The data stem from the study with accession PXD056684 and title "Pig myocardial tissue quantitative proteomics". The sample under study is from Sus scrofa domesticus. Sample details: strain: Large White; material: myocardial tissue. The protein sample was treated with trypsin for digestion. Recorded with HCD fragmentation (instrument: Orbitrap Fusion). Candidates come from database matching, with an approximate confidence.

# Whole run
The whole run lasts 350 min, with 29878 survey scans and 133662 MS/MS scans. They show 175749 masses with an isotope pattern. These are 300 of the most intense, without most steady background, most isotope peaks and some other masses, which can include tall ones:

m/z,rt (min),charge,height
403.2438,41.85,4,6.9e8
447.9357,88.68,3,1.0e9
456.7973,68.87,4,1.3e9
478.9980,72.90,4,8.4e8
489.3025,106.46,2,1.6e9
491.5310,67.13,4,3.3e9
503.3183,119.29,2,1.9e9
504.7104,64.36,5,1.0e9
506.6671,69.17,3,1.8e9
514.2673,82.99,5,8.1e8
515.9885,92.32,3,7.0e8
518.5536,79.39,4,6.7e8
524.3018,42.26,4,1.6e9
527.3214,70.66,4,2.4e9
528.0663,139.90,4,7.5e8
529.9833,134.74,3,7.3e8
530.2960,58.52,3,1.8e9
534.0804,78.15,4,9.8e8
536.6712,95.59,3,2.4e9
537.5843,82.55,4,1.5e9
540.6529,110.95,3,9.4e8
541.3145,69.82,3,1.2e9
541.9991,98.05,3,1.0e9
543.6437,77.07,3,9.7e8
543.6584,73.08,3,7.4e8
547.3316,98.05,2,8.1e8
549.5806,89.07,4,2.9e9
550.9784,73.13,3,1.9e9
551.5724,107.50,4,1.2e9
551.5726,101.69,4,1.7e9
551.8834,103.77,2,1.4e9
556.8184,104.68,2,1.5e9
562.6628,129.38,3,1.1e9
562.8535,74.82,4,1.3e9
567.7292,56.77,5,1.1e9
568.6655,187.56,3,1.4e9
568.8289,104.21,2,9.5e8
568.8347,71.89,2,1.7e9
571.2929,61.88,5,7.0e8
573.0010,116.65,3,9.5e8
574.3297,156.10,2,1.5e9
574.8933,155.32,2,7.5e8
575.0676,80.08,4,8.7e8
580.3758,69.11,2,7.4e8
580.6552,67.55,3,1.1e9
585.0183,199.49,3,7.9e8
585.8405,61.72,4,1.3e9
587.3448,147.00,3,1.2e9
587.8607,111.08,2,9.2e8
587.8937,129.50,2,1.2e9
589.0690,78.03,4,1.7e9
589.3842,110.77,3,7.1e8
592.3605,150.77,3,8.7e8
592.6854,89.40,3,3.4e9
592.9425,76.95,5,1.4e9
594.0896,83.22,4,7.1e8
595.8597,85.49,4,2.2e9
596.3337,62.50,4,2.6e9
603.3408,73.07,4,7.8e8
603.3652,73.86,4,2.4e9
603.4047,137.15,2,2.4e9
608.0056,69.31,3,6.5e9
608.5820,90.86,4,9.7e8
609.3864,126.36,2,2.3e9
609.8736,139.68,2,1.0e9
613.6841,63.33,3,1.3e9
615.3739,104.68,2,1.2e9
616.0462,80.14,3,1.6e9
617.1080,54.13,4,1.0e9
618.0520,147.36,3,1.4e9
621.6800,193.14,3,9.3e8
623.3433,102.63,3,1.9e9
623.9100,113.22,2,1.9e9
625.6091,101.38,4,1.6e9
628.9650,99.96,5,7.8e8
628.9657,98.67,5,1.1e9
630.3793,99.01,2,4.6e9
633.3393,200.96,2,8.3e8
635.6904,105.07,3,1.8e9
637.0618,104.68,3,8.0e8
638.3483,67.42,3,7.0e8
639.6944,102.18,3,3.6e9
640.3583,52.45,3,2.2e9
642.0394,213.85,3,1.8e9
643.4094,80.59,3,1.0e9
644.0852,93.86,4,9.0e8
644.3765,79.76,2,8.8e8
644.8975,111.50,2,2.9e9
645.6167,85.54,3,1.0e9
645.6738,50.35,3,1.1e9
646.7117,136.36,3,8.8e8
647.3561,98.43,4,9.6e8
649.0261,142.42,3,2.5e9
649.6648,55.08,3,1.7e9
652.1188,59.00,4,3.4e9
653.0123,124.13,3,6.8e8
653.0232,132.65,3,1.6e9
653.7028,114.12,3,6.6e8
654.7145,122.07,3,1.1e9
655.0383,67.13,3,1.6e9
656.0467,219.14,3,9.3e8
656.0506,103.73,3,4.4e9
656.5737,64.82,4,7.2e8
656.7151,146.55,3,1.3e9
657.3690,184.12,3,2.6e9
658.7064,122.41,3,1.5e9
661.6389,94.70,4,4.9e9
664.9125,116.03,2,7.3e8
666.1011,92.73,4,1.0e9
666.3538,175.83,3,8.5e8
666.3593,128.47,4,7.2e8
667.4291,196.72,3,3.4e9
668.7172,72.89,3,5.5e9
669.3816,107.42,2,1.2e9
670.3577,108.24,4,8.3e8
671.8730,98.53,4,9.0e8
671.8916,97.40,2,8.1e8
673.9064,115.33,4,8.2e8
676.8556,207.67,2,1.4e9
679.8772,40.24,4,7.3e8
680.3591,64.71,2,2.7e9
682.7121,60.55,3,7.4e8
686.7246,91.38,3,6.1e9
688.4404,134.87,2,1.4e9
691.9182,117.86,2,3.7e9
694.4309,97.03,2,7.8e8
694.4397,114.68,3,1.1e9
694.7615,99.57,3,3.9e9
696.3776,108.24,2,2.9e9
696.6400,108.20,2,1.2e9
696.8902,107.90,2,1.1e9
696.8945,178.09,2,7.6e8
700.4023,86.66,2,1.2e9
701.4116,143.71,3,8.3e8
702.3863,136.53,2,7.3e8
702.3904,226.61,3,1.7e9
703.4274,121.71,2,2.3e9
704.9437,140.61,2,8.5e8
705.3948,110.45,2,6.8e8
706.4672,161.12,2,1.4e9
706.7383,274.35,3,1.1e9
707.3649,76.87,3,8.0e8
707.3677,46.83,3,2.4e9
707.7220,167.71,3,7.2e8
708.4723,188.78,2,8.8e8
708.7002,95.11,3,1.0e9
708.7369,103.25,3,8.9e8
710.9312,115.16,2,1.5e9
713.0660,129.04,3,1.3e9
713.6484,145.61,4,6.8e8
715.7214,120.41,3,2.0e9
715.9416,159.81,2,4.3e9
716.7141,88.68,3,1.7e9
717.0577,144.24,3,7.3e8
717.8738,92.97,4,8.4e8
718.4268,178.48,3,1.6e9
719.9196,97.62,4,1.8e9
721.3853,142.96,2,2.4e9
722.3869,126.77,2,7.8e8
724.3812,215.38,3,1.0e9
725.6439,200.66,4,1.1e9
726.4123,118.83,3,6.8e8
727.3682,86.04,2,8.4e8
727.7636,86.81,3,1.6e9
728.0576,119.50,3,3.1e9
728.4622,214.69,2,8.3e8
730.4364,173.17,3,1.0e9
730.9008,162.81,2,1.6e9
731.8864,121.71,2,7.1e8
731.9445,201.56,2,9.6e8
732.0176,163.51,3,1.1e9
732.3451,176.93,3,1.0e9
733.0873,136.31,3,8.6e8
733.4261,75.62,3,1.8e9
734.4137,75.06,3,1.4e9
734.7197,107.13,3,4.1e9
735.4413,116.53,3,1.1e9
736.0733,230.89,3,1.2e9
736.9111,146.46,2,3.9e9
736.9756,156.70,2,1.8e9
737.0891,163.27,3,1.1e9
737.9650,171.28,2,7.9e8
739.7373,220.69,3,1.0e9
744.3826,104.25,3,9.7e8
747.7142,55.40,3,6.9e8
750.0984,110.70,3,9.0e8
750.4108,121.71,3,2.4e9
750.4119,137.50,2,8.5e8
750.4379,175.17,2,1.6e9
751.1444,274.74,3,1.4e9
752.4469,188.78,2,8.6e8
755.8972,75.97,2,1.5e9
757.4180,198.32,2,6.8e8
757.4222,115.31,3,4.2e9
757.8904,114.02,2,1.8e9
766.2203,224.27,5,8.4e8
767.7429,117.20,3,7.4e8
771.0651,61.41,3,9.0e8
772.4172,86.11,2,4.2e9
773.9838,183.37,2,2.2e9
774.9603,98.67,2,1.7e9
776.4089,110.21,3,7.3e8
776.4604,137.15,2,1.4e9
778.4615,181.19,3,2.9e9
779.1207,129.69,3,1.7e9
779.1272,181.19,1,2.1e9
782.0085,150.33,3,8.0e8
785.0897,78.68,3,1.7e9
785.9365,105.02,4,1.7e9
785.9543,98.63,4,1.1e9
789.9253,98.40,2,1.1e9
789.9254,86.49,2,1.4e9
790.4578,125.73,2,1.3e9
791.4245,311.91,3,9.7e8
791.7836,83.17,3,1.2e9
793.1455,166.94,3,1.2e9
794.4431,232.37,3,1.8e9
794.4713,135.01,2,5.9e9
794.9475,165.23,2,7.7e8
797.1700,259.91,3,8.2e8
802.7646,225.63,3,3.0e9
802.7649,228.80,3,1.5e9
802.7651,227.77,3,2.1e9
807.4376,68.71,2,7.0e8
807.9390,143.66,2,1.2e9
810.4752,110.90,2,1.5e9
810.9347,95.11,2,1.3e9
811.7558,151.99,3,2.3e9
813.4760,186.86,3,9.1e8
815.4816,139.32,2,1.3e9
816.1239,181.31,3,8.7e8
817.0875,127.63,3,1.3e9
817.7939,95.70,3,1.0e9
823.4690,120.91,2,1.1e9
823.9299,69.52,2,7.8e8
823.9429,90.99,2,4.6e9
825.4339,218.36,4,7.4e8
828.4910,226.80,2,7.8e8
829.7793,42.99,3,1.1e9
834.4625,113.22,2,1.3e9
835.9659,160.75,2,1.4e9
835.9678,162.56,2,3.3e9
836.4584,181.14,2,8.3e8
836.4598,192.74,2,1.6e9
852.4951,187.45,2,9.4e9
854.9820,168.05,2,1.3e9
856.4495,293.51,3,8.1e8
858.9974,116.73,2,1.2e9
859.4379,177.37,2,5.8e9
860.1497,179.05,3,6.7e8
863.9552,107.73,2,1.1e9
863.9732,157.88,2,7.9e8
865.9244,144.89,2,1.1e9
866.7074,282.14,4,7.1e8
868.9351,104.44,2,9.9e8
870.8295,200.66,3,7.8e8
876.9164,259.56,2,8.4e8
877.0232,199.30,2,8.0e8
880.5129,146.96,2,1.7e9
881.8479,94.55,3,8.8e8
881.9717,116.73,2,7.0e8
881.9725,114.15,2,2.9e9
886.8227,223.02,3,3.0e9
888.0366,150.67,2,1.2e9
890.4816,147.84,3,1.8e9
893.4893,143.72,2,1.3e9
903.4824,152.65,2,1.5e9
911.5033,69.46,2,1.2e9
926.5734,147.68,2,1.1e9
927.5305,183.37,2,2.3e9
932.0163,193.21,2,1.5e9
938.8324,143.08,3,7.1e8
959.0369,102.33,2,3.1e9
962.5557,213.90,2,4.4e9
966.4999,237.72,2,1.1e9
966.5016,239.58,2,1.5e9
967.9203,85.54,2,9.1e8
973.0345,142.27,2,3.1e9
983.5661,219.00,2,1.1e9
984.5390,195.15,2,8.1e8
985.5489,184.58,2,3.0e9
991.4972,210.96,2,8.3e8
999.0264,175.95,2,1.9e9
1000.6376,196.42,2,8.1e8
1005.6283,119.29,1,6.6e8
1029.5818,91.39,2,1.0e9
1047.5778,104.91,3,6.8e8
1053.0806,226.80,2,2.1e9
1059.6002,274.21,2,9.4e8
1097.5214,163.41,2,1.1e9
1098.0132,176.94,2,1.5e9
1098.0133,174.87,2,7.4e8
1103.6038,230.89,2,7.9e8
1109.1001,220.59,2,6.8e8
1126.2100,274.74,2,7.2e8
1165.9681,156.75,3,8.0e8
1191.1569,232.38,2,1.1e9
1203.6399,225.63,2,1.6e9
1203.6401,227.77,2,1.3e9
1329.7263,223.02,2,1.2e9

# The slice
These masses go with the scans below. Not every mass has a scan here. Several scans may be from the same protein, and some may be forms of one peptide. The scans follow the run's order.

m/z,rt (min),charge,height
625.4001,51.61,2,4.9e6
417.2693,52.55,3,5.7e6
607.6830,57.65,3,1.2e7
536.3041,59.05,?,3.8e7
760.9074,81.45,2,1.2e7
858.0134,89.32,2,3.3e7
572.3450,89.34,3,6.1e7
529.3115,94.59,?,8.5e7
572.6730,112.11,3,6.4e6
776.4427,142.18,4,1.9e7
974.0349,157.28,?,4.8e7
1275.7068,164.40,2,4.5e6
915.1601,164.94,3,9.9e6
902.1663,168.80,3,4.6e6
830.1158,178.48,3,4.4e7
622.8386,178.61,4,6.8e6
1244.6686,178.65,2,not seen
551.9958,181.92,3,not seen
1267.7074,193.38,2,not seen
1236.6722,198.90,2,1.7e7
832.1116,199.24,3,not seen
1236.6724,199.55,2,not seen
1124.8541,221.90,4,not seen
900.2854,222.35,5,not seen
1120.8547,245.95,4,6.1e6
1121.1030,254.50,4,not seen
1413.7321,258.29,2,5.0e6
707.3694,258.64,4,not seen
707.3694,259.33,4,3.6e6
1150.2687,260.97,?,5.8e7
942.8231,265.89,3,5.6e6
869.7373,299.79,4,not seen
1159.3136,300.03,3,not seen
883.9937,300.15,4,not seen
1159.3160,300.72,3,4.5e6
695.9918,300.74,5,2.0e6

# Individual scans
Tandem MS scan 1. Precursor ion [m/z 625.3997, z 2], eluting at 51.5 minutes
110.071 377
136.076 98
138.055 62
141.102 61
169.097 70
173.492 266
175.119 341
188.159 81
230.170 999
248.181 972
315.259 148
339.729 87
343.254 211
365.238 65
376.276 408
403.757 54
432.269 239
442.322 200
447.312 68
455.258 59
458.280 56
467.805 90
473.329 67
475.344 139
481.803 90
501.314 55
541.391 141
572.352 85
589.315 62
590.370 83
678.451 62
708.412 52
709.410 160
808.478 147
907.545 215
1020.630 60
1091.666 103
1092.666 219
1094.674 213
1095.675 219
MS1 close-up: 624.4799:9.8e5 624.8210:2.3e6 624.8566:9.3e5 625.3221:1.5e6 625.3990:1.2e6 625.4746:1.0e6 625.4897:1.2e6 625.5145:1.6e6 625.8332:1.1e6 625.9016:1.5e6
Assignments:
110.071: imm H
175.119: y1
230.170: whole tag
315.259: a1
343.254: b1
403.757: b6++
432.269: b7++
442.322: b2
481.803: b8++
501.314: y5
541.391: b3
572.352: y6
678.451: b4
709.410: y7
808.478: y8
907.545: y9
Rank 1: [+229.1629]-IVVHAGGVIR, probability 0.99
From: Titin (A0A8D1CN76)

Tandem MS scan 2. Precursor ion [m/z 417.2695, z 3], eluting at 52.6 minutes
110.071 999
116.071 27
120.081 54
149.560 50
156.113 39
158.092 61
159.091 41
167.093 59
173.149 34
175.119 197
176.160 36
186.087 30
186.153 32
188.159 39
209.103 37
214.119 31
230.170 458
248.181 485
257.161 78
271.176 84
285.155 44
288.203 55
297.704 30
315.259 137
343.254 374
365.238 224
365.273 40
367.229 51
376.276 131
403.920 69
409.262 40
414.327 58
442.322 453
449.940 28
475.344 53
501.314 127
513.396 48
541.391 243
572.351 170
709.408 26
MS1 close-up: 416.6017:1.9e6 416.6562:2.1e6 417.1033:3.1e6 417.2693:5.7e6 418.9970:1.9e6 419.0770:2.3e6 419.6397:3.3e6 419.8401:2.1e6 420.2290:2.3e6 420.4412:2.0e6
Same neutral mass as scan 1, at another charge. Shared peaks include that scan's b1, b2, b3, y1, y5, y6 and y7.
Assignments:
110.071: imm H
158.092: y1-NH3
175.119: y1
186.087: internal AGG
209.103: internal HA
214.119: internal GGV
230.170: whole tag
271.176: y2-NH3
285.155: internal AGGV
288.203: y2
315.259: a1
343.254: b1
414.327: a2
442.322: b2
501.314: y5
513.396: a3
541.391: b3
572.351: y6
709.408: y7
Rank 1: [+229.1629]-IVVHAGGVIR, probability 0.99
From: Titin (A0A8D1CN76)

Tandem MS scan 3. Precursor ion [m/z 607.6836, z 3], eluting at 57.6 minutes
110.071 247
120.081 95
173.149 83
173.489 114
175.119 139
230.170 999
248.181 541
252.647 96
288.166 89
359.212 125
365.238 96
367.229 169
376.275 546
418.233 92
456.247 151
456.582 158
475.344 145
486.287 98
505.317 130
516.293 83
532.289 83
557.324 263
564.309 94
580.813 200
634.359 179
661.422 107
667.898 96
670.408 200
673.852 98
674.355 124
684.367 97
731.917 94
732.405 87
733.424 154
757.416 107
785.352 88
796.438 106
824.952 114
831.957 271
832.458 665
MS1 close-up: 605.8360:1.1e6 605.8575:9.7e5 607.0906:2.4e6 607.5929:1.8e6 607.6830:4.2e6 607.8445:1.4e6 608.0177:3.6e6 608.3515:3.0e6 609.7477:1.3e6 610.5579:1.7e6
Assignments:
230.170: whole tag
359.212: b1
376.275: y1
475.344: y2
516.293: b5++
580.813: b6++
661.422: y3
673.852: b7++
674.355: b7++ isotope
731.917: y8++
Rank 1: [+229.1629]-EEGK[+229.1629]EEWVK[+229.1629], probability 0.99
From: Titin (A0A8D1CN76)

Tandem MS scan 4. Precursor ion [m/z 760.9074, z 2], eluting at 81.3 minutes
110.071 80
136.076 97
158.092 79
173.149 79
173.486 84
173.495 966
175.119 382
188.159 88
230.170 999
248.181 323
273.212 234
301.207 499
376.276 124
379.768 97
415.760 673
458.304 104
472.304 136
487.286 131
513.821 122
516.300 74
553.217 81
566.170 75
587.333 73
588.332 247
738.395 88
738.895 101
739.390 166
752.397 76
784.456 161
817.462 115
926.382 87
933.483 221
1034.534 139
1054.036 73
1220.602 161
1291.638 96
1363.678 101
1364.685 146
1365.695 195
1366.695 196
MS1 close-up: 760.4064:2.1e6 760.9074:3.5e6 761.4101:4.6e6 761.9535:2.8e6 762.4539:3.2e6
Assignments:
158.092: y1-NH3
175.119: y1
230.170: whole tag
273.212: a1
301.207: b1
487.286: b2
588.332: b3
752.397: precursor-NH3++
784.456: b5
933.483: y8
1034.534: y9
1220.602: y10
Rank 1: [+229.1629]-AWTPVTC[+57.0215]TVTR, probability 0.99
From: Titin (A0A8D1CN76)

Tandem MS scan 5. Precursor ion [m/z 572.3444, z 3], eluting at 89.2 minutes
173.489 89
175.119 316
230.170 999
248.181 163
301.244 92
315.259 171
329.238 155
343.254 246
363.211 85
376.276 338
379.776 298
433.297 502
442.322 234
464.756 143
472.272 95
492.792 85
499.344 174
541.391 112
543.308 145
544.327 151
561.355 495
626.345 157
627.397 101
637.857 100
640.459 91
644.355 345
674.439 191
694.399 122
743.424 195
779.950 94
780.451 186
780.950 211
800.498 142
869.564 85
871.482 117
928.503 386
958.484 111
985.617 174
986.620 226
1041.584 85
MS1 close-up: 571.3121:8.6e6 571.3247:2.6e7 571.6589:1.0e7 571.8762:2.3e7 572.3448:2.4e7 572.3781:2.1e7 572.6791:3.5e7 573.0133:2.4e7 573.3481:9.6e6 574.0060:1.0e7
Assignments:
230.170: whole tag
376.276: y1
433.297: y2
472.272: b2
543.308: b3
544.327: y3-NH3
561.355: y3
626.345: b4-H2O
644.355: b4
674.439: y4
743.424: b5
871.482: b6
928.503: b7
1041.584: b8
Rank 1: [+229.1629]-QNATVQGLIQGK[+229.1629], probability 0.99
From: Titin (A0A8D1CN76)

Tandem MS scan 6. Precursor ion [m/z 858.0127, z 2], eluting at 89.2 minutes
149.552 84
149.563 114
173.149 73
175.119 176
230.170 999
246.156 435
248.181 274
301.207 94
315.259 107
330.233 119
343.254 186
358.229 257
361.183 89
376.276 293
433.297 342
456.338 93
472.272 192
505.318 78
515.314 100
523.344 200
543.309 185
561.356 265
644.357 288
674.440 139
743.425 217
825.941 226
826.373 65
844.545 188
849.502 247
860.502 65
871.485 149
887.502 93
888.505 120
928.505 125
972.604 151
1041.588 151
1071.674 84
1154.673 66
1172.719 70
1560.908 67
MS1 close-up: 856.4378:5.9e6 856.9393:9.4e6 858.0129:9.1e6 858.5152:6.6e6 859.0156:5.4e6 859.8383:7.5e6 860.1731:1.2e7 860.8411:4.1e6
Same neutral mass as scan 5, in a different charge state and at about the same time. The peaks in common include scan 5's b5, b6, b7, b8, y1, y2, y3 and y4.
Assignments:
230.170: whole tag
330.233: a1
358.229: b1
376.276: y1
433.297: y2
472.272: b2
515.314: a3
543.309: b3
561.356: y3
644.357: b4
674.440: y4
743.425: b5
844.545: y6
849.502: precursor-NH3++
871.485: b6
928.505: b7
972.604: y7
1041.588: b8
1071.674: y8
1154.673: b9
1172.719: y9
Rank 1: [+229.1629]-QNATVQGLIQGK[+229.1629], probability 0.99
From: Titin (A0A8D1CN76)

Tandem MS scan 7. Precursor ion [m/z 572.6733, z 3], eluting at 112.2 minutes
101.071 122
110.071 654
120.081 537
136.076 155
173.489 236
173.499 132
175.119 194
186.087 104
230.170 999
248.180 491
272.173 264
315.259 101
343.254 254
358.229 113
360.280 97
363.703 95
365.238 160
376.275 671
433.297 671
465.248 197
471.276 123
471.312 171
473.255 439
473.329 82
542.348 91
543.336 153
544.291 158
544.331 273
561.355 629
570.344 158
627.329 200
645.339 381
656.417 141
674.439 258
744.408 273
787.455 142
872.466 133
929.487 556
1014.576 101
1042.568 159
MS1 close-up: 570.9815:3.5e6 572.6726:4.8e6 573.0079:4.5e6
Compared with scan 5, this peptide measures about 0.99 Da heavier. The peaks in common include scan 5's y1, y2, y3 and y4. Shifted by that mass: scan 5's b2 to 473.255, b3 to 544.291, b4 to 645.339, b5 to 744.408, b6 to 872.466.
Assignments:
101.071: imm Q
186.087: internal QG
230.170: whole tag
358.229: b1
376.275: y1
433.297: y2
473.255: b2
544.291: b3
544.331: y3-NH3
561.355: y3
627.329: b4-H2O
645.339: b4
674.439: y4
744.408: b5
872.466: b6
929.487: b7
1014.576: a8
1042.568: b8
Rank 1: [+229.1629]-QN[+0.9840]ATVQGLIQGK[+229.1629], probability 0.98
From: Titin (A0A8D1CN76)

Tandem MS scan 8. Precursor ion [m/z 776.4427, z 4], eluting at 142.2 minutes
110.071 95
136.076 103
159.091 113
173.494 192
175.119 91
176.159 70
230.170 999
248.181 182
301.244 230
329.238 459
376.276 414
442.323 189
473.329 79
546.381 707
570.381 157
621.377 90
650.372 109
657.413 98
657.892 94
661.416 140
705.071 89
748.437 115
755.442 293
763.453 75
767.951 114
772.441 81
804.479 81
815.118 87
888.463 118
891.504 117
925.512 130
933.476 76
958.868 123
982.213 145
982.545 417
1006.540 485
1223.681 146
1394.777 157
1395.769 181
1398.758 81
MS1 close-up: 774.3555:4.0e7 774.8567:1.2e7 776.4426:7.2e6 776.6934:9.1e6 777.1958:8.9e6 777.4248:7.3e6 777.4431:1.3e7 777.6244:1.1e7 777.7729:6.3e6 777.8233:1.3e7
Assignments:
136.076: imm Y
159.091: imm W
230.170: whole tag
301.244: a1
329.238: b1
376.276: y1
650.372: b4
763.453: b5
925.512: y17+++
Rank 1: [+229.1629]-VTGYIVEYK[+229.1629]EEGK[+229.1629]EEWVK[+229.1629], probability 0.90
From: Titin (A0A8D1CN76)
Another precursor seems to contribute: [+229.1629]-VLQSFSDGLK[+229.1629] [z=2] - b2 442.323, y3 546.381, b3 570.381, b4 657.413, y5 748.437, b5 804.479, y7 982.545, b7 1006.540, y9 1223.681

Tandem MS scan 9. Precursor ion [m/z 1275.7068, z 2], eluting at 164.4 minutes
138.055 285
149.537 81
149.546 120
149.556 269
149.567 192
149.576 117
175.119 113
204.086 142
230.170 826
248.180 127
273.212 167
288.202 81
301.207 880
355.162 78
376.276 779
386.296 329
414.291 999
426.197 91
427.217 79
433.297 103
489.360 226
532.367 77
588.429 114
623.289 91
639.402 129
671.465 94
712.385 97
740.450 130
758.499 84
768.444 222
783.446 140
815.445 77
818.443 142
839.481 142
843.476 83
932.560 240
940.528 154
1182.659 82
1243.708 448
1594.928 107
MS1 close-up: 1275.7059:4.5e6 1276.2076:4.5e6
Assignments:
230.170: whole tag
273.212: a1
301.207: b1
355.162: internal PQE
376.276: y1
386.296: a2
414.291: b2
426.197: internal PQEA
489.360: y2
588.429: y3
639.402: b4
671.465: y4-CH4SO
740.450: a5
758.499: y5-CH4SO
768.444: b5
839.481: b6
932.560: y7-CH4SO
940.528: b7
1182.659: b9
1243.708: precursor-CH4SO++
Rank 1: [+229.1629]-ALPQEATIESTAISSSM[+15.9949]VIK[+229.1629], probability 0.99
From: Titin (A0A8D1CN76)

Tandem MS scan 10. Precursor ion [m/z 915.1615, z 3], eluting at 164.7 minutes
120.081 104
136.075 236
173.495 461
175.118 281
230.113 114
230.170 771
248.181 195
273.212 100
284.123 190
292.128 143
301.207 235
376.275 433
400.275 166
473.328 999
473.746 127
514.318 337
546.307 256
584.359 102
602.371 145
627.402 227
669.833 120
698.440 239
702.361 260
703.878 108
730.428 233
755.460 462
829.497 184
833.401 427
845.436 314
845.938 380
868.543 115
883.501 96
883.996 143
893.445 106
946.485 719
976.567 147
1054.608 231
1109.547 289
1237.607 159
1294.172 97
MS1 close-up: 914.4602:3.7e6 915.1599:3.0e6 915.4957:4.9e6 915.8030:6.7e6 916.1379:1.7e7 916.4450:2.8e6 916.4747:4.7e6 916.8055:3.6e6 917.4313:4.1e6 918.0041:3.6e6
Assignments:
175.118: y1
230.170: whole tag
273.212: a1
284.123: internal GEP
301.207: b1
400.275: b2
514.318: b3
546.307: y7++
627.402: b4
698.440: b5
703.878: y10++
755.460: b6
845.436: y13++
845.938: y13++ isotope
868.543: b7
1054.608: b9
Rank 1: [+229.1629]-AVNIAGIGEPGEVTDAIEMK[+229.1629]DR, probability 0.99
From: Titin (A0A8D1CN76)
Another precursor seems to contribute: [+229.1629]-SQQEMLYQTQMTAFVQEPK[+229.1629] [z=3] - y1 376.275, y2 473.328, y3 602.371, b4 702.361, y4 730.428, y5 829.497, b5 833.401, b6 946.485, y6 976.567, b7 1109.547, b8 1237.607

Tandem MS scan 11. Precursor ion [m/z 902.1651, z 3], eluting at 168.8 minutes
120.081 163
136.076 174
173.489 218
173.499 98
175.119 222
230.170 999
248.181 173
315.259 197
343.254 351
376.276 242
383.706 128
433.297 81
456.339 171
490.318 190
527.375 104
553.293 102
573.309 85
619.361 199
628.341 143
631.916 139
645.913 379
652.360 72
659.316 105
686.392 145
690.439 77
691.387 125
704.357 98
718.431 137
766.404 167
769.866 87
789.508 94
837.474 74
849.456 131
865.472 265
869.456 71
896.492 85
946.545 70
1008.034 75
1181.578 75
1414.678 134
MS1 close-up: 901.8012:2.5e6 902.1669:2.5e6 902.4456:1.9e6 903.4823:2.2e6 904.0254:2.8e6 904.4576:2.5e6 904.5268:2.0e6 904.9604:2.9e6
Assignments:
136.076: imm Y
175.119: y1
230.170: whole tag
315.259: a1
343.254: b1
456.339: b2
527.375: b3
645.913: b8++
659.316: y11++
690.439: b4
789.508: b5
896.492: precursor-NH3+++
1008.034: y16++
1414.678: y12
Rank 1: [+229.1629]-IIAYVSGK[+229.1629]PPPTVTWSMNER, probability 0.90
From: Titin (A0A8D1CN76)

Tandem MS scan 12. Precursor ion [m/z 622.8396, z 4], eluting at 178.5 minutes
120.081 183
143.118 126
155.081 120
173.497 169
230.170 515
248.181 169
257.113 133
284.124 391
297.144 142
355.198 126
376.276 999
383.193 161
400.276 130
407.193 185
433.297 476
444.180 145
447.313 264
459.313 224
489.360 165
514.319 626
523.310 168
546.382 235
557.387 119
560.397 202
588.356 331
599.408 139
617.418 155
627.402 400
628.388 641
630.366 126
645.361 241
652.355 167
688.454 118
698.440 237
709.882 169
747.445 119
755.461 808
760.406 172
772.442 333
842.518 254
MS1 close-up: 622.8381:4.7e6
Compared with scan 10, this peptide measures about 255.13 Da lighter. The peaks in common include scan 10's b2, b3, b4, b5 and b6.
Assignments:
230.170: whole tag
284.124: internal GEP
376.276: y1
383.193: internal PGEV
400.276: b2
459.313: y2-CH4SO
514.319: b3
523.310: y2
588.356: y3-CH4SO
599.408: a4
627.402: b4
652.355: y3
698.440: b5
755.461: b6
Rank 1: [+229.1629]-AVNIAGIGEPGEVTDAIEM[+15.9949]K[+229.1629], probability 0.90
From: Titin (A0A8D1CN76)

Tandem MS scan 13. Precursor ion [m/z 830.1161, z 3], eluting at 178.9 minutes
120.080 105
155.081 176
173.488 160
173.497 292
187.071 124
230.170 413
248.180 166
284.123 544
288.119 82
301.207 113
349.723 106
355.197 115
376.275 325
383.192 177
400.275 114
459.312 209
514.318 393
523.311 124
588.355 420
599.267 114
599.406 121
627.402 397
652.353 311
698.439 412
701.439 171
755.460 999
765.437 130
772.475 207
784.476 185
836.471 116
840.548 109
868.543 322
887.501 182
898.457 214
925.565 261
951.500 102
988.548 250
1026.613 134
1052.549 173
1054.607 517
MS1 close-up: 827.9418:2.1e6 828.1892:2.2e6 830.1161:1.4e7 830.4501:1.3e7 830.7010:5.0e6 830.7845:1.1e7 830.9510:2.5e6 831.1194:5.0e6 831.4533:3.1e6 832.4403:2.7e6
Same neutral mass as scan 12, at another charge and at about the same time. Shared peaks include that scan's b2, b3, b4, b5, b6, y1, y2 and y3.
Assignments:
155.081: internal PG
187.071: internal GE
230.170: whole tag
284.123: internal GEP
288.119: internal TDA
301.207: b1
376.275: y1
383.192: internal PGEV
400.275: b2
459.312: y2-CH4SO
514.318: b3
523.311: y2
588.355: y3-CH4SO
599.267: internal PGEVTD
599.406: a4
627.402: b4
652.353: y3
698.439: b5
701.439: y4-CH4SO
755.460: b6
765.437: y4
772.475: y5-CH4SO
836.471: y5
840.548: a7
868.543: b7
887.501: y6-CH4SO
925.565: b8
951.500: y6
988.548: y7-CH4SO
1026.613: a9
1052.549: y7
1054.607: b9
Rank 1: [+229.1629]-AVNIAGIGEPGEVTDAIEM[+15.9949]K[+229.1629], probability 0.99
From: Titin (A0A8D1CN76)

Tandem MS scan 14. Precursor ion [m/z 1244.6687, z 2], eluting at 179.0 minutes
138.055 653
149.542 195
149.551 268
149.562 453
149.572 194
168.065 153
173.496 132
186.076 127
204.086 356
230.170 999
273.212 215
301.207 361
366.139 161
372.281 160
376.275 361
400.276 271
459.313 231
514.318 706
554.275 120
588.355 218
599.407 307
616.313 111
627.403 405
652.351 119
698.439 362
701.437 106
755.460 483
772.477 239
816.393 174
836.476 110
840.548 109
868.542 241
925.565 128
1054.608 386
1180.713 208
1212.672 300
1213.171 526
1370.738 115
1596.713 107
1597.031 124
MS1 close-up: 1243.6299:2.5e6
Same neutral mass as scan 13, at another charge and at about the same time. Shared peaks include scan 13's b5, b6, b7, b8, b9, y1, y3 and y5.
Assignments:
230.170: whole tag
273.212: a1
301.207: b1
372.281: a2
376.275: y1
400.276: b2
459.313: y2-CH4SO
514.318: b3
588.355: y3-CH4SO
599.407: a4
627.403: b4
652.351: y3
698.439: b5
701.437: y4-CH4SO
755.460: b6
772.477: y5-CH4SO
836.476: y5
840.548: a7
868.542: b7
925.565: b8
1054.608: b9
1212.672: precursor-CH4SO++
1213.171: precursor-CH4SO++ isotope
1370.738: y11-CH4SO
Rank 1: [+229.1629]-AVNIAGIGEPGEVTDAIEM[+15.9949]K[+229.1629], probability 0.99
From: Titin (A0A8D1CN76)

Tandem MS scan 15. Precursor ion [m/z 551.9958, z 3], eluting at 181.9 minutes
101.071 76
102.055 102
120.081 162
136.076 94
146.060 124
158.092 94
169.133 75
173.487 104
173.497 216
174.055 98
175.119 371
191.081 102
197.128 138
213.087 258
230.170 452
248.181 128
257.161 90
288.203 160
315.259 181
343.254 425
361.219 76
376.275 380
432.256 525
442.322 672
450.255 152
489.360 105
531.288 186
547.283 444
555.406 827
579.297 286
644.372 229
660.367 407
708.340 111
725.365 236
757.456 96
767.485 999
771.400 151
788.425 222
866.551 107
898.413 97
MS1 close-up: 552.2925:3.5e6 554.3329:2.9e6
Assignments:
101.071: imm Q
158.092: y1-NH3
175.119: y1
213.087: internal PD
230.170: whole tag
257.161: y2-NH3
315.259: a1
343.254: b1
361.219: y3
432.256: y4
442.322: b2
547.283: y5
555.406: b3
660.367: y6
767.485: b5
771.400: y7-NH3
788.425: y7
866.551: b6
Rank 1: [+229.1629]-IVLPDVQLDASVR, probability 0.99
From: Titin (A0A8D1CN76)

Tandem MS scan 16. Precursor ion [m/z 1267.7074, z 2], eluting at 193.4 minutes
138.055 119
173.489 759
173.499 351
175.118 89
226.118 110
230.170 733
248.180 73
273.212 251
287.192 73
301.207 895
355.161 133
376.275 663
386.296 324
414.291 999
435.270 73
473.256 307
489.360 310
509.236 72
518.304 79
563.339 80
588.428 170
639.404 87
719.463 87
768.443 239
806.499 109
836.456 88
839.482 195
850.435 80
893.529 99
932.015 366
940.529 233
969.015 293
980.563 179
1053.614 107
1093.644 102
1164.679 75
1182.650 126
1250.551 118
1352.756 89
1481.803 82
Against scan 9, this peptide measures about 16.00 Da lighter. Shared peaks include scan 9's b4, b5, b6, b7, b9, y1, y2 and y3.
Assignments:
226.118: internal PQ
230.170: whole tag
273.212: a1
301.207: b1
355.161: internal PQE
376.275: y1
386.296: a2
414.291: b2
489.360: y2
588.428: y3
639.404: b4
719.463: y4
768.443: b5
806.499: y5
839.482: b6
893.529: y6
940.529: b7
980.563: y7
1053.614: b8
1093.644: y8
1164.679: y9
1182.650: b9
1352.756: y11
1481.803: y12
Rank 1: [+229.1629]-ALPQEATIESTAISSSMVIK[+229.1629], probability 0.99
From: Titin (A0A8D1CN76)

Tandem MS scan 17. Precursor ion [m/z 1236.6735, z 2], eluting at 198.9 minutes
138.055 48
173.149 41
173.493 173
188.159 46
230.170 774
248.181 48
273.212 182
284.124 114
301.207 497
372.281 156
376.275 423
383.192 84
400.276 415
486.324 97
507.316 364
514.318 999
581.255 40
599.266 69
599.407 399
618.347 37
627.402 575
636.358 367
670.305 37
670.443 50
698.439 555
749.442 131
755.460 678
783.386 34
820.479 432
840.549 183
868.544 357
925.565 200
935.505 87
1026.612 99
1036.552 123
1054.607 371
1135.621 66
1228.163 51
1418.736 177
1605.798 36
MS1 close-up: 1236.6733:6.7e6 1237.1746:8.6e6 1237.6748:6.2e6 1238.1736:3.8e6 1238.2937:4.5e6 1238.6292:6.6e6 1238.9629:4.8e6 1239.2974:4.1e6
Against scan 14, this peptide measures about 15.99 Da lighter. Shared peaks include scan 14's b3, b4, b5, b6, b7, b8, b9 and y1. Moved by the same mass: that scan's y3 to 636.358, y5 to 820.479.
Assignments:
230.170: whole tag
273.212: a1
284.124: internal GEP
301.207: b1
372.281: a2
376.275: y1
383.192: internal PGEV
400.276: b2
486.324: a3
507.316: y2
514.318: b3
599.266: internal PGEVTD
599.407: a4
618.347: y3-H2O
627.402: b4
636.358: y3
670.443: a5
698.439: b5
749.442: y4
755.460: b6
820.479: y5
840.549: a7
868.544: b7
925.565: b8
935.505: y6
1026.612: a9
1036.552: y7
1054.607: b9
1135.621: y8
1228.163: precursor-NH3++
1418.736: y11
Rank 1: [+229.1629]-AVNIAGIGEPGEVTDAIEMK[+229.1629], probability 0.99
From: Titin (A0A8D1CN76)

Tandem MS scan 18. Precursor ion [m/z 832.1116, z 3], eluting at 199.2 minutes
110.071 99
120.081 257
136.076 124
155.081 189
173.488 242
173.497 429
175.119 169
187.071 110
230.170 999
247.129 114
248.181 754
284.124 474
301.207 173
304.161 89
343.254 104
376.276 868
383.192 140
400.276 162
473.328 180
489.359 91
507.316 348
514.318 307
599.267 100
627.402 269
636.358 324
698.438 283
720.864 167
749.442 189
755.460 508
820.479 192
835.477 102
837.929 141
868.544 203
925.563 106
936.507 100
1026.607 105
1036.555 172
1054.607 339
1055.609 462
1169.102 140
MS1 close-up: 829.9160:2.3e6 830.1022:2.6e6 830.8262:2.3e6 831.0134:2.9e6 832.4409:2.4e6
Compared with scan 17, the neutral mass is about 21.98 Da heavier. The peaks in common include scan 17's b8, b9, y1, y2, y3, y4, y5 and y7.
Assignments:
155.081: internal PG
187.071: internal GE
230.170: whole tag
284.124: internal GEP
301.207: b1
376.276: y1
400.276: b2
507.316: y2
514.318: b3
627.402: b4
636.358: y3
698.438: b5
720.864: y11++
749.442: y4
755.460: b6
820.479: y5
868.544: b7
925.563: b8
1026.607: a9
1036.555: y7
1054.607: b9
Rank 1: [+229.1629]-AVNIAGIGEPGEVTDAIEMK[+229.1629] + a sodium ion in place of a proton (+21.982 Da) (site open), probability 0.90
From: Titin (A0A8D1CN76)

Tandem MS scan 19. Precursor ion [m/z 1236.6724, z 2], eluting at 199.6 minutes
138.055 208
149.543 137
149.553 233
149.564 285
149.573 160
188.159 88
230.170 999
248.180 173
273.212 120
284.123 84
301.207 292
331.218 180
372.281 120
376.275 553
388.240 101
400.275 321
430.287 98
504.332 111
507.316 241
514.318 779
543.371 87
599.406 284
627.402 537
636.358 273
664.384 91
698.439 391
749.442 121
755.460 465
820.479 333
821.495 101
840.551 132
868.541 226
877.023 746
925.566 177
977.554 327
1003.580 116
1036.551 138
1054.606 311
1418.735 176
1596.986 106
Same precursor as scan 17. Recurring here: scan 17's b9, y1, y2, y3, y4, y5, y7 and y11.
Assignments:
230.170: whole tag
273.212: a1
284.123: internal GEP
301.207: b1
372.281: a2
376.275: y1
400.275: b2
507.316: y2
514.318: b3
599.406: a4
627.402: b4
636.358: y3
698.439: b5
749.442: y4
755.460: b6
820.479: y5
840.551: a7
868.541: b7
925.566: b8
1036.551: y7
1054.606: b9
1418.735: y11
Rank 1: [+229.1629]-AVNIAGIGEPGEVTDAIEMK[+229.1629], probability 0.99
From: Titin (A0A8D1CN76)

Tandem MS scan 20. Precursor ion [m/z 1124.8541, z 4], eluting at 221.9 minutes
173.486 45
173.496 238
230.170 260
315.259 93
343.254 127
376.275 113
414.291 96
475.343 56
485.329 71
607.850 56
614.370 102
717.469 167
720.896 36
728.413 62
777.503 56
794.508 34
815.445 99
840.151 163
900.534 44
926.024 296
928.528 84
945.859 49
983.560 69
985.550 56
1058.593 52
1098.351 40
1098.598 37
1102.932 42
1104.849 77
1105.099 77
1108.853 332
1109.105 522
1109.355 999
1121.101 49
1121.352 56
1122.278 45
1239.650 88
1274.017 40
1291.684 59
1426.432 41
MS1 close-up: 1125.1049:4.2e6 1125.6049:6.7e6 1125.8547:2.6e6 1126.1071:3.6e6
Assignments:
230.170: whole tag
315.259: a1
343.254: b1
376.275: y1
414.291: b2
475.343: y2
485.329: b3
607.850: y8++
614.370: b4
717.469: y4
720.896: y10++
728.413: b5
815.445: b6
840.151: y20+++
900.534: a7
926.024: y14++
928.528: b7
945.859: y23+++
985.550: b8
1058.593: y7
1108.853: precursor-CH4SO++++
1109.105: precursor-CH4SO++++ isotope
1109.355: precursor-CH4SO++++ 2nd isotope
1122.278: y28+++
Rank 1: [+229.1629]-IAAENSIGM[+15.9949]GPFVETTDALVIRDPITVPERPEDLEVK[+229.1629], probability 0.99
From: Titin (A0A8D1CN76)

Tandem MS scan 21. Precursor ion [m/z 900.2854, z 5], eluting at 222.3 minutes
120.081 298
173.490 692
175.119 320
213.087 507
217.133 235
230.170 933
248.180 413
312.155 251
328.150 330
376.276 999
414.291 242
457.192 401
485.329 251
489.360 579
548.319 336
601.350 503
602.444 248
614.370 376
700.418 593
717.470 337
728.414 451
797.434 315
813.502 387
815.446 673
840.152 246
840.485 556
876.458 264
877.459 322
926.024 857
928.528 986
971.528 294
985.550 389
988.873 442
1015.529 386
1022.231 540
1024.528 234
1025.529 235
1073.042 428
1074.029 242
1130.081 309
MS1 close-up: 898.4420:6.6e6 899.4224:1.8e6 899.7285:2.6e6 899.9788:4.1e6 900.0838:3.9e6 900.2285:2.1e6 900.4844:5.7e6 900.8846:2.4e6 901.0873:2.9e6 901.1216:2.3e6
Assignments:
120.081: imm F
230.170: whole tag
376.276: y1
414.291: b2
485.329: b3
614.370: b4
700.418: a5
717.470: y4
728.414: b5
797.434: b6-H2O
815.446: b6
840.152: y20+++
840.485: y20+++ isotope
926.024: y14++
928.528: b7
985.550: b8
988.873: y24+++
Rank 1: [+229.1629]-IAAENSIGM[+15.9949]GPFVETTDALVIRDPITVPERPEDLEVK[+229.1629] isolated at M+1, probability 0.65; alternatively [+229.1629]-IAAENSIGMGP[+15.9949]FVETTDALVIRDPITVPERPEDLEVK[+229.1629] isolated at M+1, probability 0.15
From: Titin (A0A8D1CN76), if the peptide is right

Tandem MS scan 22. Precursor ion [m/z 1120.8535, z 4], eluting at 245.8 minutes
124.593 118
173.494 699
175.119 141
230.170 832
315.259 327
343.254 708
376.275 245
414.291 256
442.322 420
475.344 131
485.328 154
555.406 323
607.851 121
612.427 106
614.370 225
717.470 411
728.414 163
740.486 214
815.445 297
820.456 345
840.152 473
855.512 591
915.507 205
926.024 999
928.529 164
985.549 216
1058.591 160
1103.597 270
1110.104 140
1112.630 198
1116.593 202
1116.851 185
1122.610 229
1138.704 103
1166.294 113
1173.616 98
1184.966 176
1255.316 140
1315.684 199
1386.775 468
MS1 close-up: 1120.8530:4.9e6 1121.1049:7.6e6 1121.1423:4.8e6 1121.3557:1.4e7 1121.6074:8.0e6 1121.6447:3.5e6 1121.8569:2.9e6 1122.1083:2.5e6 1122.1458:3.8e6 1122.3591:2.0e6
Compared with scan 20, this peptide measures about 16.00 Da lighter. Shared peaks include that scan's b8, y1, y2, y4, y7, y8++, y14++ and y20+++.
Assignments:
230.170: whole tag
315.259: a1
343.254: b1
376.275: y1
414.291: b2
475.344: y2
485.328: b3
607.851: y8++
614.370: b4
717.470: y4
728.414: b5
815.445: b6
840.152: y20+++
926.024: y14++
928.529: b7
985.549: b8
1058.591: y7
1116.593: b9
1173.616: b10
1184.966: y30+++
1255.316: b33+++
1315.684: b23++
Rank 1: [+229.1629]-IAAENSIGMGPFVETTDALVIRDPITVPERPEDLEVK[+229.1629], probability 0.90
From: Titin (A0A8D1CN76)

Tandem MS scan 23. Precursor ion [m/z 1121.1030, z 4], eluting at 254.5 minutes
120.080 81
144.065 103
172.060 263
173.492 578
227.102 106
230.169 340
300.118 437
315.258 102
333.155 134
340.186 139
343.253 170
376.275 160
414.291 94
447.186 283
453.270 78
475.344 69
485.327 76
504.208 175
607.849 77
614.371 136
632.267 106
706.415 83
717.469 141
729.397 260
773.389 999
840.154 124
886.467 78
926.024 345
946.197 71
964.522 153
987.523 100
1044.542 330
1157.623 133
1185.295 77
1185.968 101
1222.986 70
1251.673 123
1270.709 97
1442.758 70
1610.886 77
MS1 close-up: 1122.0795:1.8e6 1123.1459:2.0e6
Against scan 22, the neutral mass is about 1.00 Da heavier. Shared peaks include scan 22's b3, b4, y1, y2, y4, y8++, y14++ and y20+++. Shifted by that mass: that scan's b5 to 729.397.
Assignments:
120.080: imm F
230.169: whole tag
315.258: a1
343.253: b1
376.275: y1
414.291: b2
475.344: y2
485.327: b3
607.849: y8++
614.371: b4
717.469: y4
729.397: b5
840.154: y20+++
926.024: y14++
1251.673: y32+++
Rank 1: [+229.1629]-IAAEN[+0.9840]SIGMGPFVETTDALVIRDPITVPERPEDLEVK[+229.1629], probability 0.85
From: Titin (A0A8D1CN76)

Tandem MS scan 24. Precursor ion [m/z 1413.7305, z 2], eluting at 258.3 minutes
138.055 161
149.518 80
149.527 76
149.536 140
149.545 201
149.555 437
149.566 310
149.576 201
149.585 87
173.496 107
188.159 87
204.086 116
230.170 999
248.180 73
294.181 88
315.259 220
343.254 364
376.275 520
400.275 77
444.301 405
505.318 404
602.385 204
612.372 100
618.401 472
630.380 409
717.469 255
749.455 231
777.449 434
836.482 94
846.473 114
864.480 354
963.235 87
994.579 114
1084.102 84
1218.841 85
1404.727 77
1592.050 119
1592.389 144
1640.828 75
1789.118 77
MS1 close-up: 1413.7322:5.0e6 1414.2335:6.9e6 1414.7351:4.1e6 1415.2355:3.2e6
Assignments:
230.170: whole tag
315.259: a1
343.254: b1
376.275: y1
444.301: b2
505.318: y2
602.385: a3
612.372: b3-H2O
618.401: y3
630.380: b3
717.469: y4
749.455: a4
777.449: b4
836.482: a5
846.473: b5-H2O
864.480: b5
994.579: y6
1404.727: precursor-H2O++
Rank 1: [+229.1629]-LTWFSPEDDGGSPITNYVIEK[+229.1629], probability 0.99
From: Titin (A0A8D1CN76)

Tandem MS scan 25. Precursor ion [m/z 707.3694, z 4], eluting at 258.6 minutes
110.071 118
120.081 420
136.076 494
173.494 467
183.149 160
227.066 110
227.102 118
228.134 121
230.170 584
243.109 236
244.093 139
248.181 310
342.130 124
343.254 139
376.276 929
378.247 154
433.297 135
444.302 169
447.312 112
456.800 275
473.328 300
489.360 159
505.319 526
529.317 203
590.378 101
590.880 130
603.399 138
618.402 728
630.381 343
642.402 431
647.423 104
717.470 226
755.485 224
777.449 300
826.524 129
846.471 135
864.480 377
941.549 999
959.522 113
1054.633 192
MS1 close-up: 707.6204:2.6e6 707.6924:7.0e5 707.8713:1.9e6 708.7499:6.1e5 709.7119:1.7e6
The same neutral mass as scan 24, in a different charge state and at about the same time. Shared peaks include that scan's b2, b3, b4, b5, y1, y2, y3 and y4.
Assignments:
120.081: imm F
136.076: imm Y
227.102: internal PE
230.170: whole tag
342.130: internal PED
343.254: b1
376.276: y1
444.302: b2
505.319: y2
618.402: y3
630.381: b3
717.470: y4
777.449: b4
846.471: b5-H2O
864.480: b5
Rank 1: [+229.1629]-LTWFSPEDDGGSPITNYVIEK[+229.1629], probability 0.90
From: Titin (A0A8D1CN76)

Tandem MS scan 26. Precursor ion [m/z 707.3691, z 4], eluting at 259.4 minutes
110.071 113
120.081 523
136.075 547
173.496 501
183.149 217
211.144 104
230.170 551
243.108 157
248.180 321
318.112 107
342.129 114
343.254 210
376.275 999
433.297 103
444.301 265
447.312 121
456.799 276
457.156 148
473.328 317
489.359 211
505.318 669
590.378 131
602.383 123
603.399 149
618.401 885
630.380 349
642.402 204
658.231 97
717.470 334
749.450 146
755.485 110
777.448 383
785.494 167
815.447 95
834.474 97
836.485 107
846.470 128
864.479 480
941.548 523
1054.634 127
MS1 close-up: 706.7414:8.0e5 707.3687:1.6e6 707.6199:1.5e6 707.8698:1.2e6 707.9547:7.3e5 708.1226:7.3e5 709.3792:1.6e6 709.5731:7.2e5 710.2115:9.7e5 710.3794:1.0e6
Same neutral mass as scan 24, in a different charge state. The peaks in common include scan 24's b2, b3, b4, b5, y1, y2, y3 and y4.
Assignments:
120.081: imm F
136.075: imm Y
183.149: internal PI-CO
211.144: internal PI
230.170: whole tag
342.129: internal PED
343.254: b1
376.275: y1
444.301: b2
457.156: internal PEDD
505.318: y2
602.383: a3
618.401: y3
630.380: b3
717.470: y4
749.450: a4
777.448: b4
836.485: a5
846.470: b5-H2O
864.479: b5
Rank 1: [+229.1629]-LTWFSPEDDGGSPITNYVIEK[+229.1629], probability 0.90
From: Titin (A0A8D1CN76)

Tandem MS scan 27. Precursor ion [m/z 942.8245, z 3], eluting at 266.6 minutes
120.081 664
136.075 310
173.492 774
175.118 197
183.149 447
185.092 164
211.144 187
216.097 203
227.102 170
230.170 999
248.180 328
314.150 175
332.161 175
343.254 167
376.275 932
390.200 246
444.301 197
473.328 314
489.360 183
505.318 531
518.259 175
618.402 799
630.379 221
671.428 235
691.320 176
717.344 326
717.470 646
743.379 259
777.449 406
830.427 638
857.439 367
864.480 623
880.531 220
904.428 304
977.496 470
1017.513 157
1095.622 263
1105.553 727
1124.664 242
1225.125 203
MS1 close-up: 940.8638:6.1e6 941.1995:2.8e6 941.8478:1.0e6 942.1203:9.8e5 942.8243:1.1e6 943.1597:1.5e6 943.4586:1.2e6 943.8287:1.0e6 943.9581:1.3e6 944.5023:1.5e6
The same neutral mass as scan 25, in a different charge state, but 8 min later. The peaks in common include that scan's b2, b3, b4, b5, y1, y2, y3 and y4.
Assignments:
120.081: imm F
136.075: imm Y
183.149: internal PI-CO
185.092: internal SP
211.144: internal PI
216.097: internal TN
227.102: internal PE
230.170: whole tag
314.150: internal FSP-H2O
332.161: internal FSP
343.254: b1
376.275: y1
444.301: b2
505.318: y2
618.402: y3
630.379: b3
717.470: y4
777.449: b4
864.480: b5
880.531: y5
1095.622: y7
Rank 1: [+229.1629]-LTWFSPEDDGGSPITNYVIEK[+229.1629], probability 0.99
From: Titin (A0A8D1CN76)

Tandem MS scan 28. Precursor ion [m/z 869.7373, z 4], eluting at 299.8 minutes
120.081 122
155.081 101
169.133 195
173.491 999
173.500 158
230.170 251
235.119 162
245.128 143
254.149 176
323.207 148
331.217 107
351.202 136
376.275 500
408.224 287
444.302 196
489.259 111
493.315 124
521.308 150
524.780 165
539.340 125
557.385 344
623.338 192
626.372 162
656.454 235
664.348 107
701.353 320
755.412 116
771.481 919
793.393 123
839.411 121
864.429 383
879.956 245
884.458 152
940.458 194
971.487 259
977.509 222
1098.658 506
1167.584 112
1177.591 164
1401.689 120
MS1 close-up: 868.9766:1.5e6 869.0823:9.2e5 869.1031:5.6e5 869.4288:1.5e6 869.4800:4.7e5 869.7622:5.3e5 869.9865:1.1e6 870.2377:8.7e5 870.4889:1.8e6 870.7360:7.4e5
Assignments:
120.081: imm F
155.081: internal PG
230.170: whole tag
235.119: internal PH
245.128: internal PF
254.149: internal VPG
331.217: b1
351.202: internal VPGP
376.275: y1
408.224: internal PGPVG
444.302: b2
521.308: internal PGPVGI
557.385: b3
623.338: y3
656.454: b4
701.353: y10++
771.481: b5
839.411: y5
879.956: y13++
940.458: y6
1098.658: b8
1167.584: y8
1401.689: y10
Rank 1: [+229.1629]-TIIVDVLDVPGPVGIPFLPHNLTTDSC[+57.0215]K[+229.1629], probability 0.90
From: Titin (A0A8D1CN76)

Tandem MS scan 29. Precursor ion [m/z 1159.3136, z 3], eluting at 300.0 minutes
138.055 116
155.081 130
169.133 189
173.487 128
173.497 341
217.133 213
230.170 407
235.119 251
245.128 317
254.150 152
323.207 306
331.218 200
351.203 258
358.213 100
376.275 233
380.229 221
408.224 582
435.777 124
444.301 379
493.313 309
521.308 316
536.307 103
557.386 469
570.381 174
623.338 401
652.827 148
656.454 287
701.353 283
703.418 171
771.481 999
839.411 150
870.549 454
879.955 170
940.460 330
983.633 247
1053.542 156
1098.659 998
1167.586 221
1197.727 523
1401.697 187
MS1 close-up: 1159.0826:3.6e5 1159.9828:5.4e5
Same neutral mass as scan 28, in a different charge state and at about the same time. Recurring here: that scan's y1, y3, y5, y6, y8, y10, y10++ and y13++.
Assignments:
155.081: internal PG
217.133: internal PF-CO
230.170: whole tag
235.119: internal PH
245.128: internal PF
254.150: internal VPG
331.218: b1
351.203: internal VPGP
358.213: internal IPF
376.275: y1
408.224: internal PGPVG
444.301: b2
521.308: internal PGPVGI
536.307: y2
557.386: b3
623.338: y3
652.827: y9++
656.454: b4
701.353: y10++
771.481: b5
839.411: y5
870.549: b6
879.955: y13++
940.460: y6
983.633: b7
1053.542: y7
1098.659: b8
1167.586: y8
1197.727: b9
1401.697: y10
Rank 1: [+229.1629]-TIIVDVLDVPGPVGIPFLPHNLTTDSC[+57.0215]K[+229.1629], probability 0.99
From: Titin (A0A8D1CN76)

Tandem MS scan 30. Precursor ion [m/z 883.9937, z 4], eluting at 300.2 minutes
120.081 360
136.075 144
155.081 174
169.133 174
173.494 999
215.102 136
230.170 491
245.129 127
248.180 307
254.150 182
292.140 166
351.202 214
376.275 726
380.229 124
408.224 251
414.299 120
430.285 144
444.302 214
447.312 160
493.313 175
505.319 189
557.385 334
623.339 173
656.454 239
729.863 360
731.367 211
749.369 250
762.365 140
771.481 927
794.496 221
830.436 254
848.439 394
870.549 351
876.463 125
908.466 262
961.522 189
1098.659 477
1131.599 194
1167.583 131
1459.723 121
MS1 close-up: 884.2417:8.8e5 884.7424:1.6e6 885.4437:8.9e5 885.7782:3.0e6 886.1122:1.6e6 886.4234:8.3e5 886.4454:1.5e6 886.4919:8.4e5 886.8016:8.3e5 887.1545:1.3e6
Assignments:
120.081: imm F
155.081: internal PG
215.102: internal VD
230.170: whole tag
245.129: internal PF
254.150: internal VPG
292.140: internal PH[+57.0215]
351.202: internal VPGP
376.275: y1
408.224: internal PGPVG
444.302: b2
557.385: b3
623.339: y3
656.454: b4
729.863: y10++
771.481: b5
870.549: b6
908.466: y13++
1098.659: b8
1167.583: y8
Rank 1: [+229.1629]-TIIVDVLDVPGPVGIPFLPH[+57.0215]NLTTDSC[+57.0215]K[+229.1629], probability 0.40
From: Titin (A0A8D1CN76), if the peptide is right

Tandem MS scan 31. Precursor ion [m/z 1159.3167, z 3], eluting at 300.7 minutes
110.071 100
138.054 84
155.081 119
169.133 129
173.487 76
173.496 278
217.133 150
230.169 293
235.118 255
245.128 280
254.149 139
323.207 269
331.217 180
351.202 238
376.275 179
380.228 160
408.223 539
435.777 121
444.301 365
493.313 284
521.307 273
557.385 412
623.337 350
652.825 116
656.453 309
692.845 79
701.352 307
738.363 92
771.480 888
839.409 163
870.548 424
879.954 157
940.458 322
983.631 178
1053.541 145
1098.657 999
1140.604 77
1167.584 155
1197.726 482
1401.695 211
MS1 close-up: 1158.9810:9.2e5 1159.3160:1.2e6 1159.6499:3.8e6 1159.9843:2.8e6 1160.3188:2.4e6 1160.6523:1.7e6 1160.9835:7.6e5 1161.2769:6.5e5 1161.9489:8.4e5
Same neutral mass as scan 28, at another charge. Recurring here: that scan's y1, y3, y5, y6, y8, y10, y10++ and y13++.
Assignments:
110.071: imm H
155.081: internal PG
217.133: internal PF-CO
230.169: whole tag
235.118: internal PH
245.128: internal PF
254.149: internal VPG
331.217: b1
351.202: internal VPGP
376.275: y1
408.223: internal PGPVG
444.301: b2
521.307: internal PGPVGI
557.385: b3
623.337: y3
652.825: y9++
656.453: b4
692.845: y10-NH3++
701.352: y10++
738.363: y4
771.480: b5
839.409: y5
870.548: b6
879.954: y13++
940.458: y6
983.631: b7
1053.541: y7
1098.657: b8
1167.584: y8
1197.726: b9
1401.695: y10
Rank 1: [+229.1629]-TIIVDVLDVPGPVGIPFLPHNLTTDSC[+57.0215]K[+229.1629], probability 0.99
From: Titin (A0A8D1CN76)

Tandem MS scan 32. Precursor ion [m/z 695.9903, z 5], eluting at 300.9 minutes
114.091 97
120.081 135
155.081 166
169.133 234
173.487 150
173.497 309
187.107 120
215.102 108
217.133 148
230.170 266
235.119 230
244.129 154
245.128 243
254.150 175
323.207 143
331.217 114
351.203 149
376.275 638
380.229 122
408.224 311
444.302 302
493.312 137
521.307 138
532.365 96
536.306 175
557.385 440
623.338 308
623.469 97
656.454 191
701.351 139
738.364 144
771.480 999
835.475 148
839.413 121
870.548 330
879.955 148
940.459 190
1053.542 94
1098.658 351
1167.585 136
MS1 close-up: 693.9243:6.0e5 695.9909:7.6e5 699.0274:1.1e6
Same neutral mass as scan 29, at another charge. Recurring here: scan 29's y2, y3, y5, y6, y7, y8, y10++ and y13++.
Assignments:
120.081: imm F
155.081: internal PG
187.107: internal VD-CO
215.102: internal VD
217.133: internal PF-CO
230.170: whole tag
235.119: internal PH
245.128: internal PF
254.150: internal VPG
331.217: b1
351.203: internal VPGP
376.275: y1
408.224: internal PGPVG
444.302: b2
521.307: internal PGPVGI
536.306: y2
557.385: b3
623.338: y3
656.454: b4
701.351: y10++
738.364: y4
771.480: b5
839.413: y5
870.548: b6
879.955: y13++
940.459: y6
1053.542: y7
1098.658: b8
1167.585: y8
Rank 1: [+229.1629]-TIIVDVLDVPGPVGIPFLPHNLTTDSC[+57.0215]K[+229.1629], probability 0.99
From: Titin (A0A8D1CN76)

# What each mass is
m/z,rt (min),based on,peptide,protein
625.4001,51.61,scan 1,[+229.1629]-IVVHAGGVIR,Titin (A0A8D1CN76)
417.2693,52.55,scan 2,[+229.1629]-IVVHAGGVIR,Titin (A0A8D1CN76)
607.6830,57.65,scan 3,[+229.1629]-EEGK[+229.1629]EEWVK[+229.1629],Titin (A0A8D1CN76)
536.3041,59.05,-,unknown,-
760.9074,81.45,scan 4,[+229.1629]-AWTPVTC[+57.0215]TVTR,Titin (A0A8D1CN76)
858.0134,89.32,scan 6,[+229.1629]-QNATVQGLIQGK[+229.1629],Titin (A0A8D1CN76)
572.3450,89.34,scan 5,[+229.1629]-QNATVQGLIQGK[+229.1629],Titin (A0A8D1CN76)
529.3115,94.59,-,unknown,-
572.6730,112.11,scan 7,[+229.1629]-QN[+0.9840]ATVQGLIQGK[+229.1629],Titin (A0A8D1CN76)
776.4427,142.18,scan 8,[+229.1629]-VTGYIVEYK[+229.1629]EEGK[+229.1629]EEWVK[+229.1629],Titin (A0A8D1CN76)
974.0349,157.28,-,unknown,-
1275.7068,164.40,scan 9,[+229.1629]-ALPQEATIESTAISSSM[+15.9949]VIK[+229.1629],Titin (A0A8D1CN76)
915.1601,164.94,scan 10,[+229.1629]-AVNIAGIGEPGEVTDAIEMK[+229.1629]DR,Titin (A0A8D1CN76)
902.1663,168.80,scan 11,[+229.1629]-IIAYVSGK[+229.1629]PPPTVTWSMNER,Titin (A0A8D1CN76)
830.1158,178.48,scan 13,[+229.1629]-AVNIAGIGEPGEVTDAIEM[+15.9949]K[+229.1629],Titin (A0A8D1CN76)
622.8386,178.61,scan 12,[+229.1629]-AVNIAGIGEPGEVTDAIEM[+15.9949]K[+229.1629],Titin (A0A8D1CN76)
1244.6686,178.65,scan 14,[+229.1629]-AVNIAGIGEPGEVTDAIEM[+15.9949]K[+229.1629],Titin (A0A8D1CN76)
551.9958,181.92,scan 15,[+229.1629]-IVLPDVQLDASVR,Titin (A0A8D1CN76)
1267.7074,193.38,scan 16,[+229.1629]-ALPQEATIESTAISSSMVIK[+229.1629],Titin (A0A8D1CN76)
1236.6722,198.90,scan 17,[+229.1629]-AVNIAGIGEPGEVTDAIEMK[+229.1629],Titin (A0A8D1CN76)
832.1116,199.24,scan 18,"[+229.1629]-AVNIAGIGEPGEVTDAIEMK[+229.1629] plus a sodium ion in place of a proton (+21.982 Da), site not determined",Titin (A0A8D1CN76)
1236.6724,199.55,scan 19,[+229.1629]-AVNIAGIGEPGEVTDAIEMK[+229.1629],Titin (A0A8D1CN76)
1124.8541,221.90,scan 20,[+229.1629]-IAAENSIGM[+15.9949]GPFVETTDALVIRDPITVPERPEDLEVK[+229.1629],Titin (A0A8D1CN76)
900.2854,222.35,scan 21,[+229.1629]-IAAENSIGM[+15.9949]GPFVETTDALVIRDPITVPERPEDLEVK[+229.1629] isolated at M+1 (uncertain),"Titin (A0A8D1CN76), if the peptide is right"
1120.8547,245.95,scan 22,[+229.1629]-IAAENSIGMGPFVETTDALVIRDPITVPERPEDLEVK[+229.1629],Titin (A0A8D1CN76)
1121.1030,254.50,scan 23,[+229.1629]-IAAEN[+0.9840]SIGMGPFVETTDALVIRDPITVPERPEDLEVK[+229.1629],Titin (A0A8D1CN76)
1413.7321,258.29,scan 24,[+229.1629]-LTWFSPEDDGGSPITNYVIEK[+229.1629],Titin (A0A8D1CN76)
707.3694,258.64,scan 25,[+229.1629]-LTWFSPEDDGGSPITNYVIEK[+229.1629],Titin (A0A8D1CN76)
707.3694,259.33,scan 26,[+229.1629]-LTWFSPEDDGGSPITNYVIEK[+229.1629],Titin (A0A8D1CN76)
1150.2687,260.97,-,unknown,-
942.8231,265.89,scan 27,[+229.1629]-LTWFSPEDDGGSPITNYVIEK[+229.1629],Titin (A0A8D1CN76)
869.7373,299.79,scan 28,[+229.1629]-TIIVDVLDVPGPVGIPFLPHNLTTDSC[+57.0215]K[+229.1629],Titin (A0A8D1CN76)
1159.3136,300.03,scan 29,[+229.1629]-TIIVDVLDVPGPVGIPFLPHNLTTDSC[+57.0215]K[+229.1629],Titin (A0A8D1CN76)
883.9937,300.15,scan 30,[+229.1629]-TIIVDVLDVPGPVGIPFLPH[+57.0215]NLTTDSC[+57.0215]K[+229.1629] (only a guess),"Titin (A0A8D1CN76), if the peptide is right"
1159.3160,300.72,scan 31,[+229.1629]-TIIVDVLDVPGPVGIPFLPHNLTTDSC[+57.0215]K[+229.1629],Titin (A0A8D1CN76)
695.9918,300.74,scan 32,[+229.1629]-TIIVDVLDVPGPVGIPFLPHNLTTDSC[+57.0215]K[+229.1629],Titin (A0A8D1CN76)

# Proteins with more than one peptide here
- Scans 1, 2, 3, 4, 5, 6, 7, 8, 9, 10, 11, 12, 13, 14, 15, 16, 17, 18, 19, 20, 22, 23, 24, 25, 26, 27, 28, 29, 31 and 32: 13 peptides of Titin (A0A8D1CN76). These scans cover residues 10049-10066, 10094-10128, 10131-10180, 10204-10252, 10259-10281 and 10287-10323 of its 27023 residues. Scans 21 and 30 may belong here too.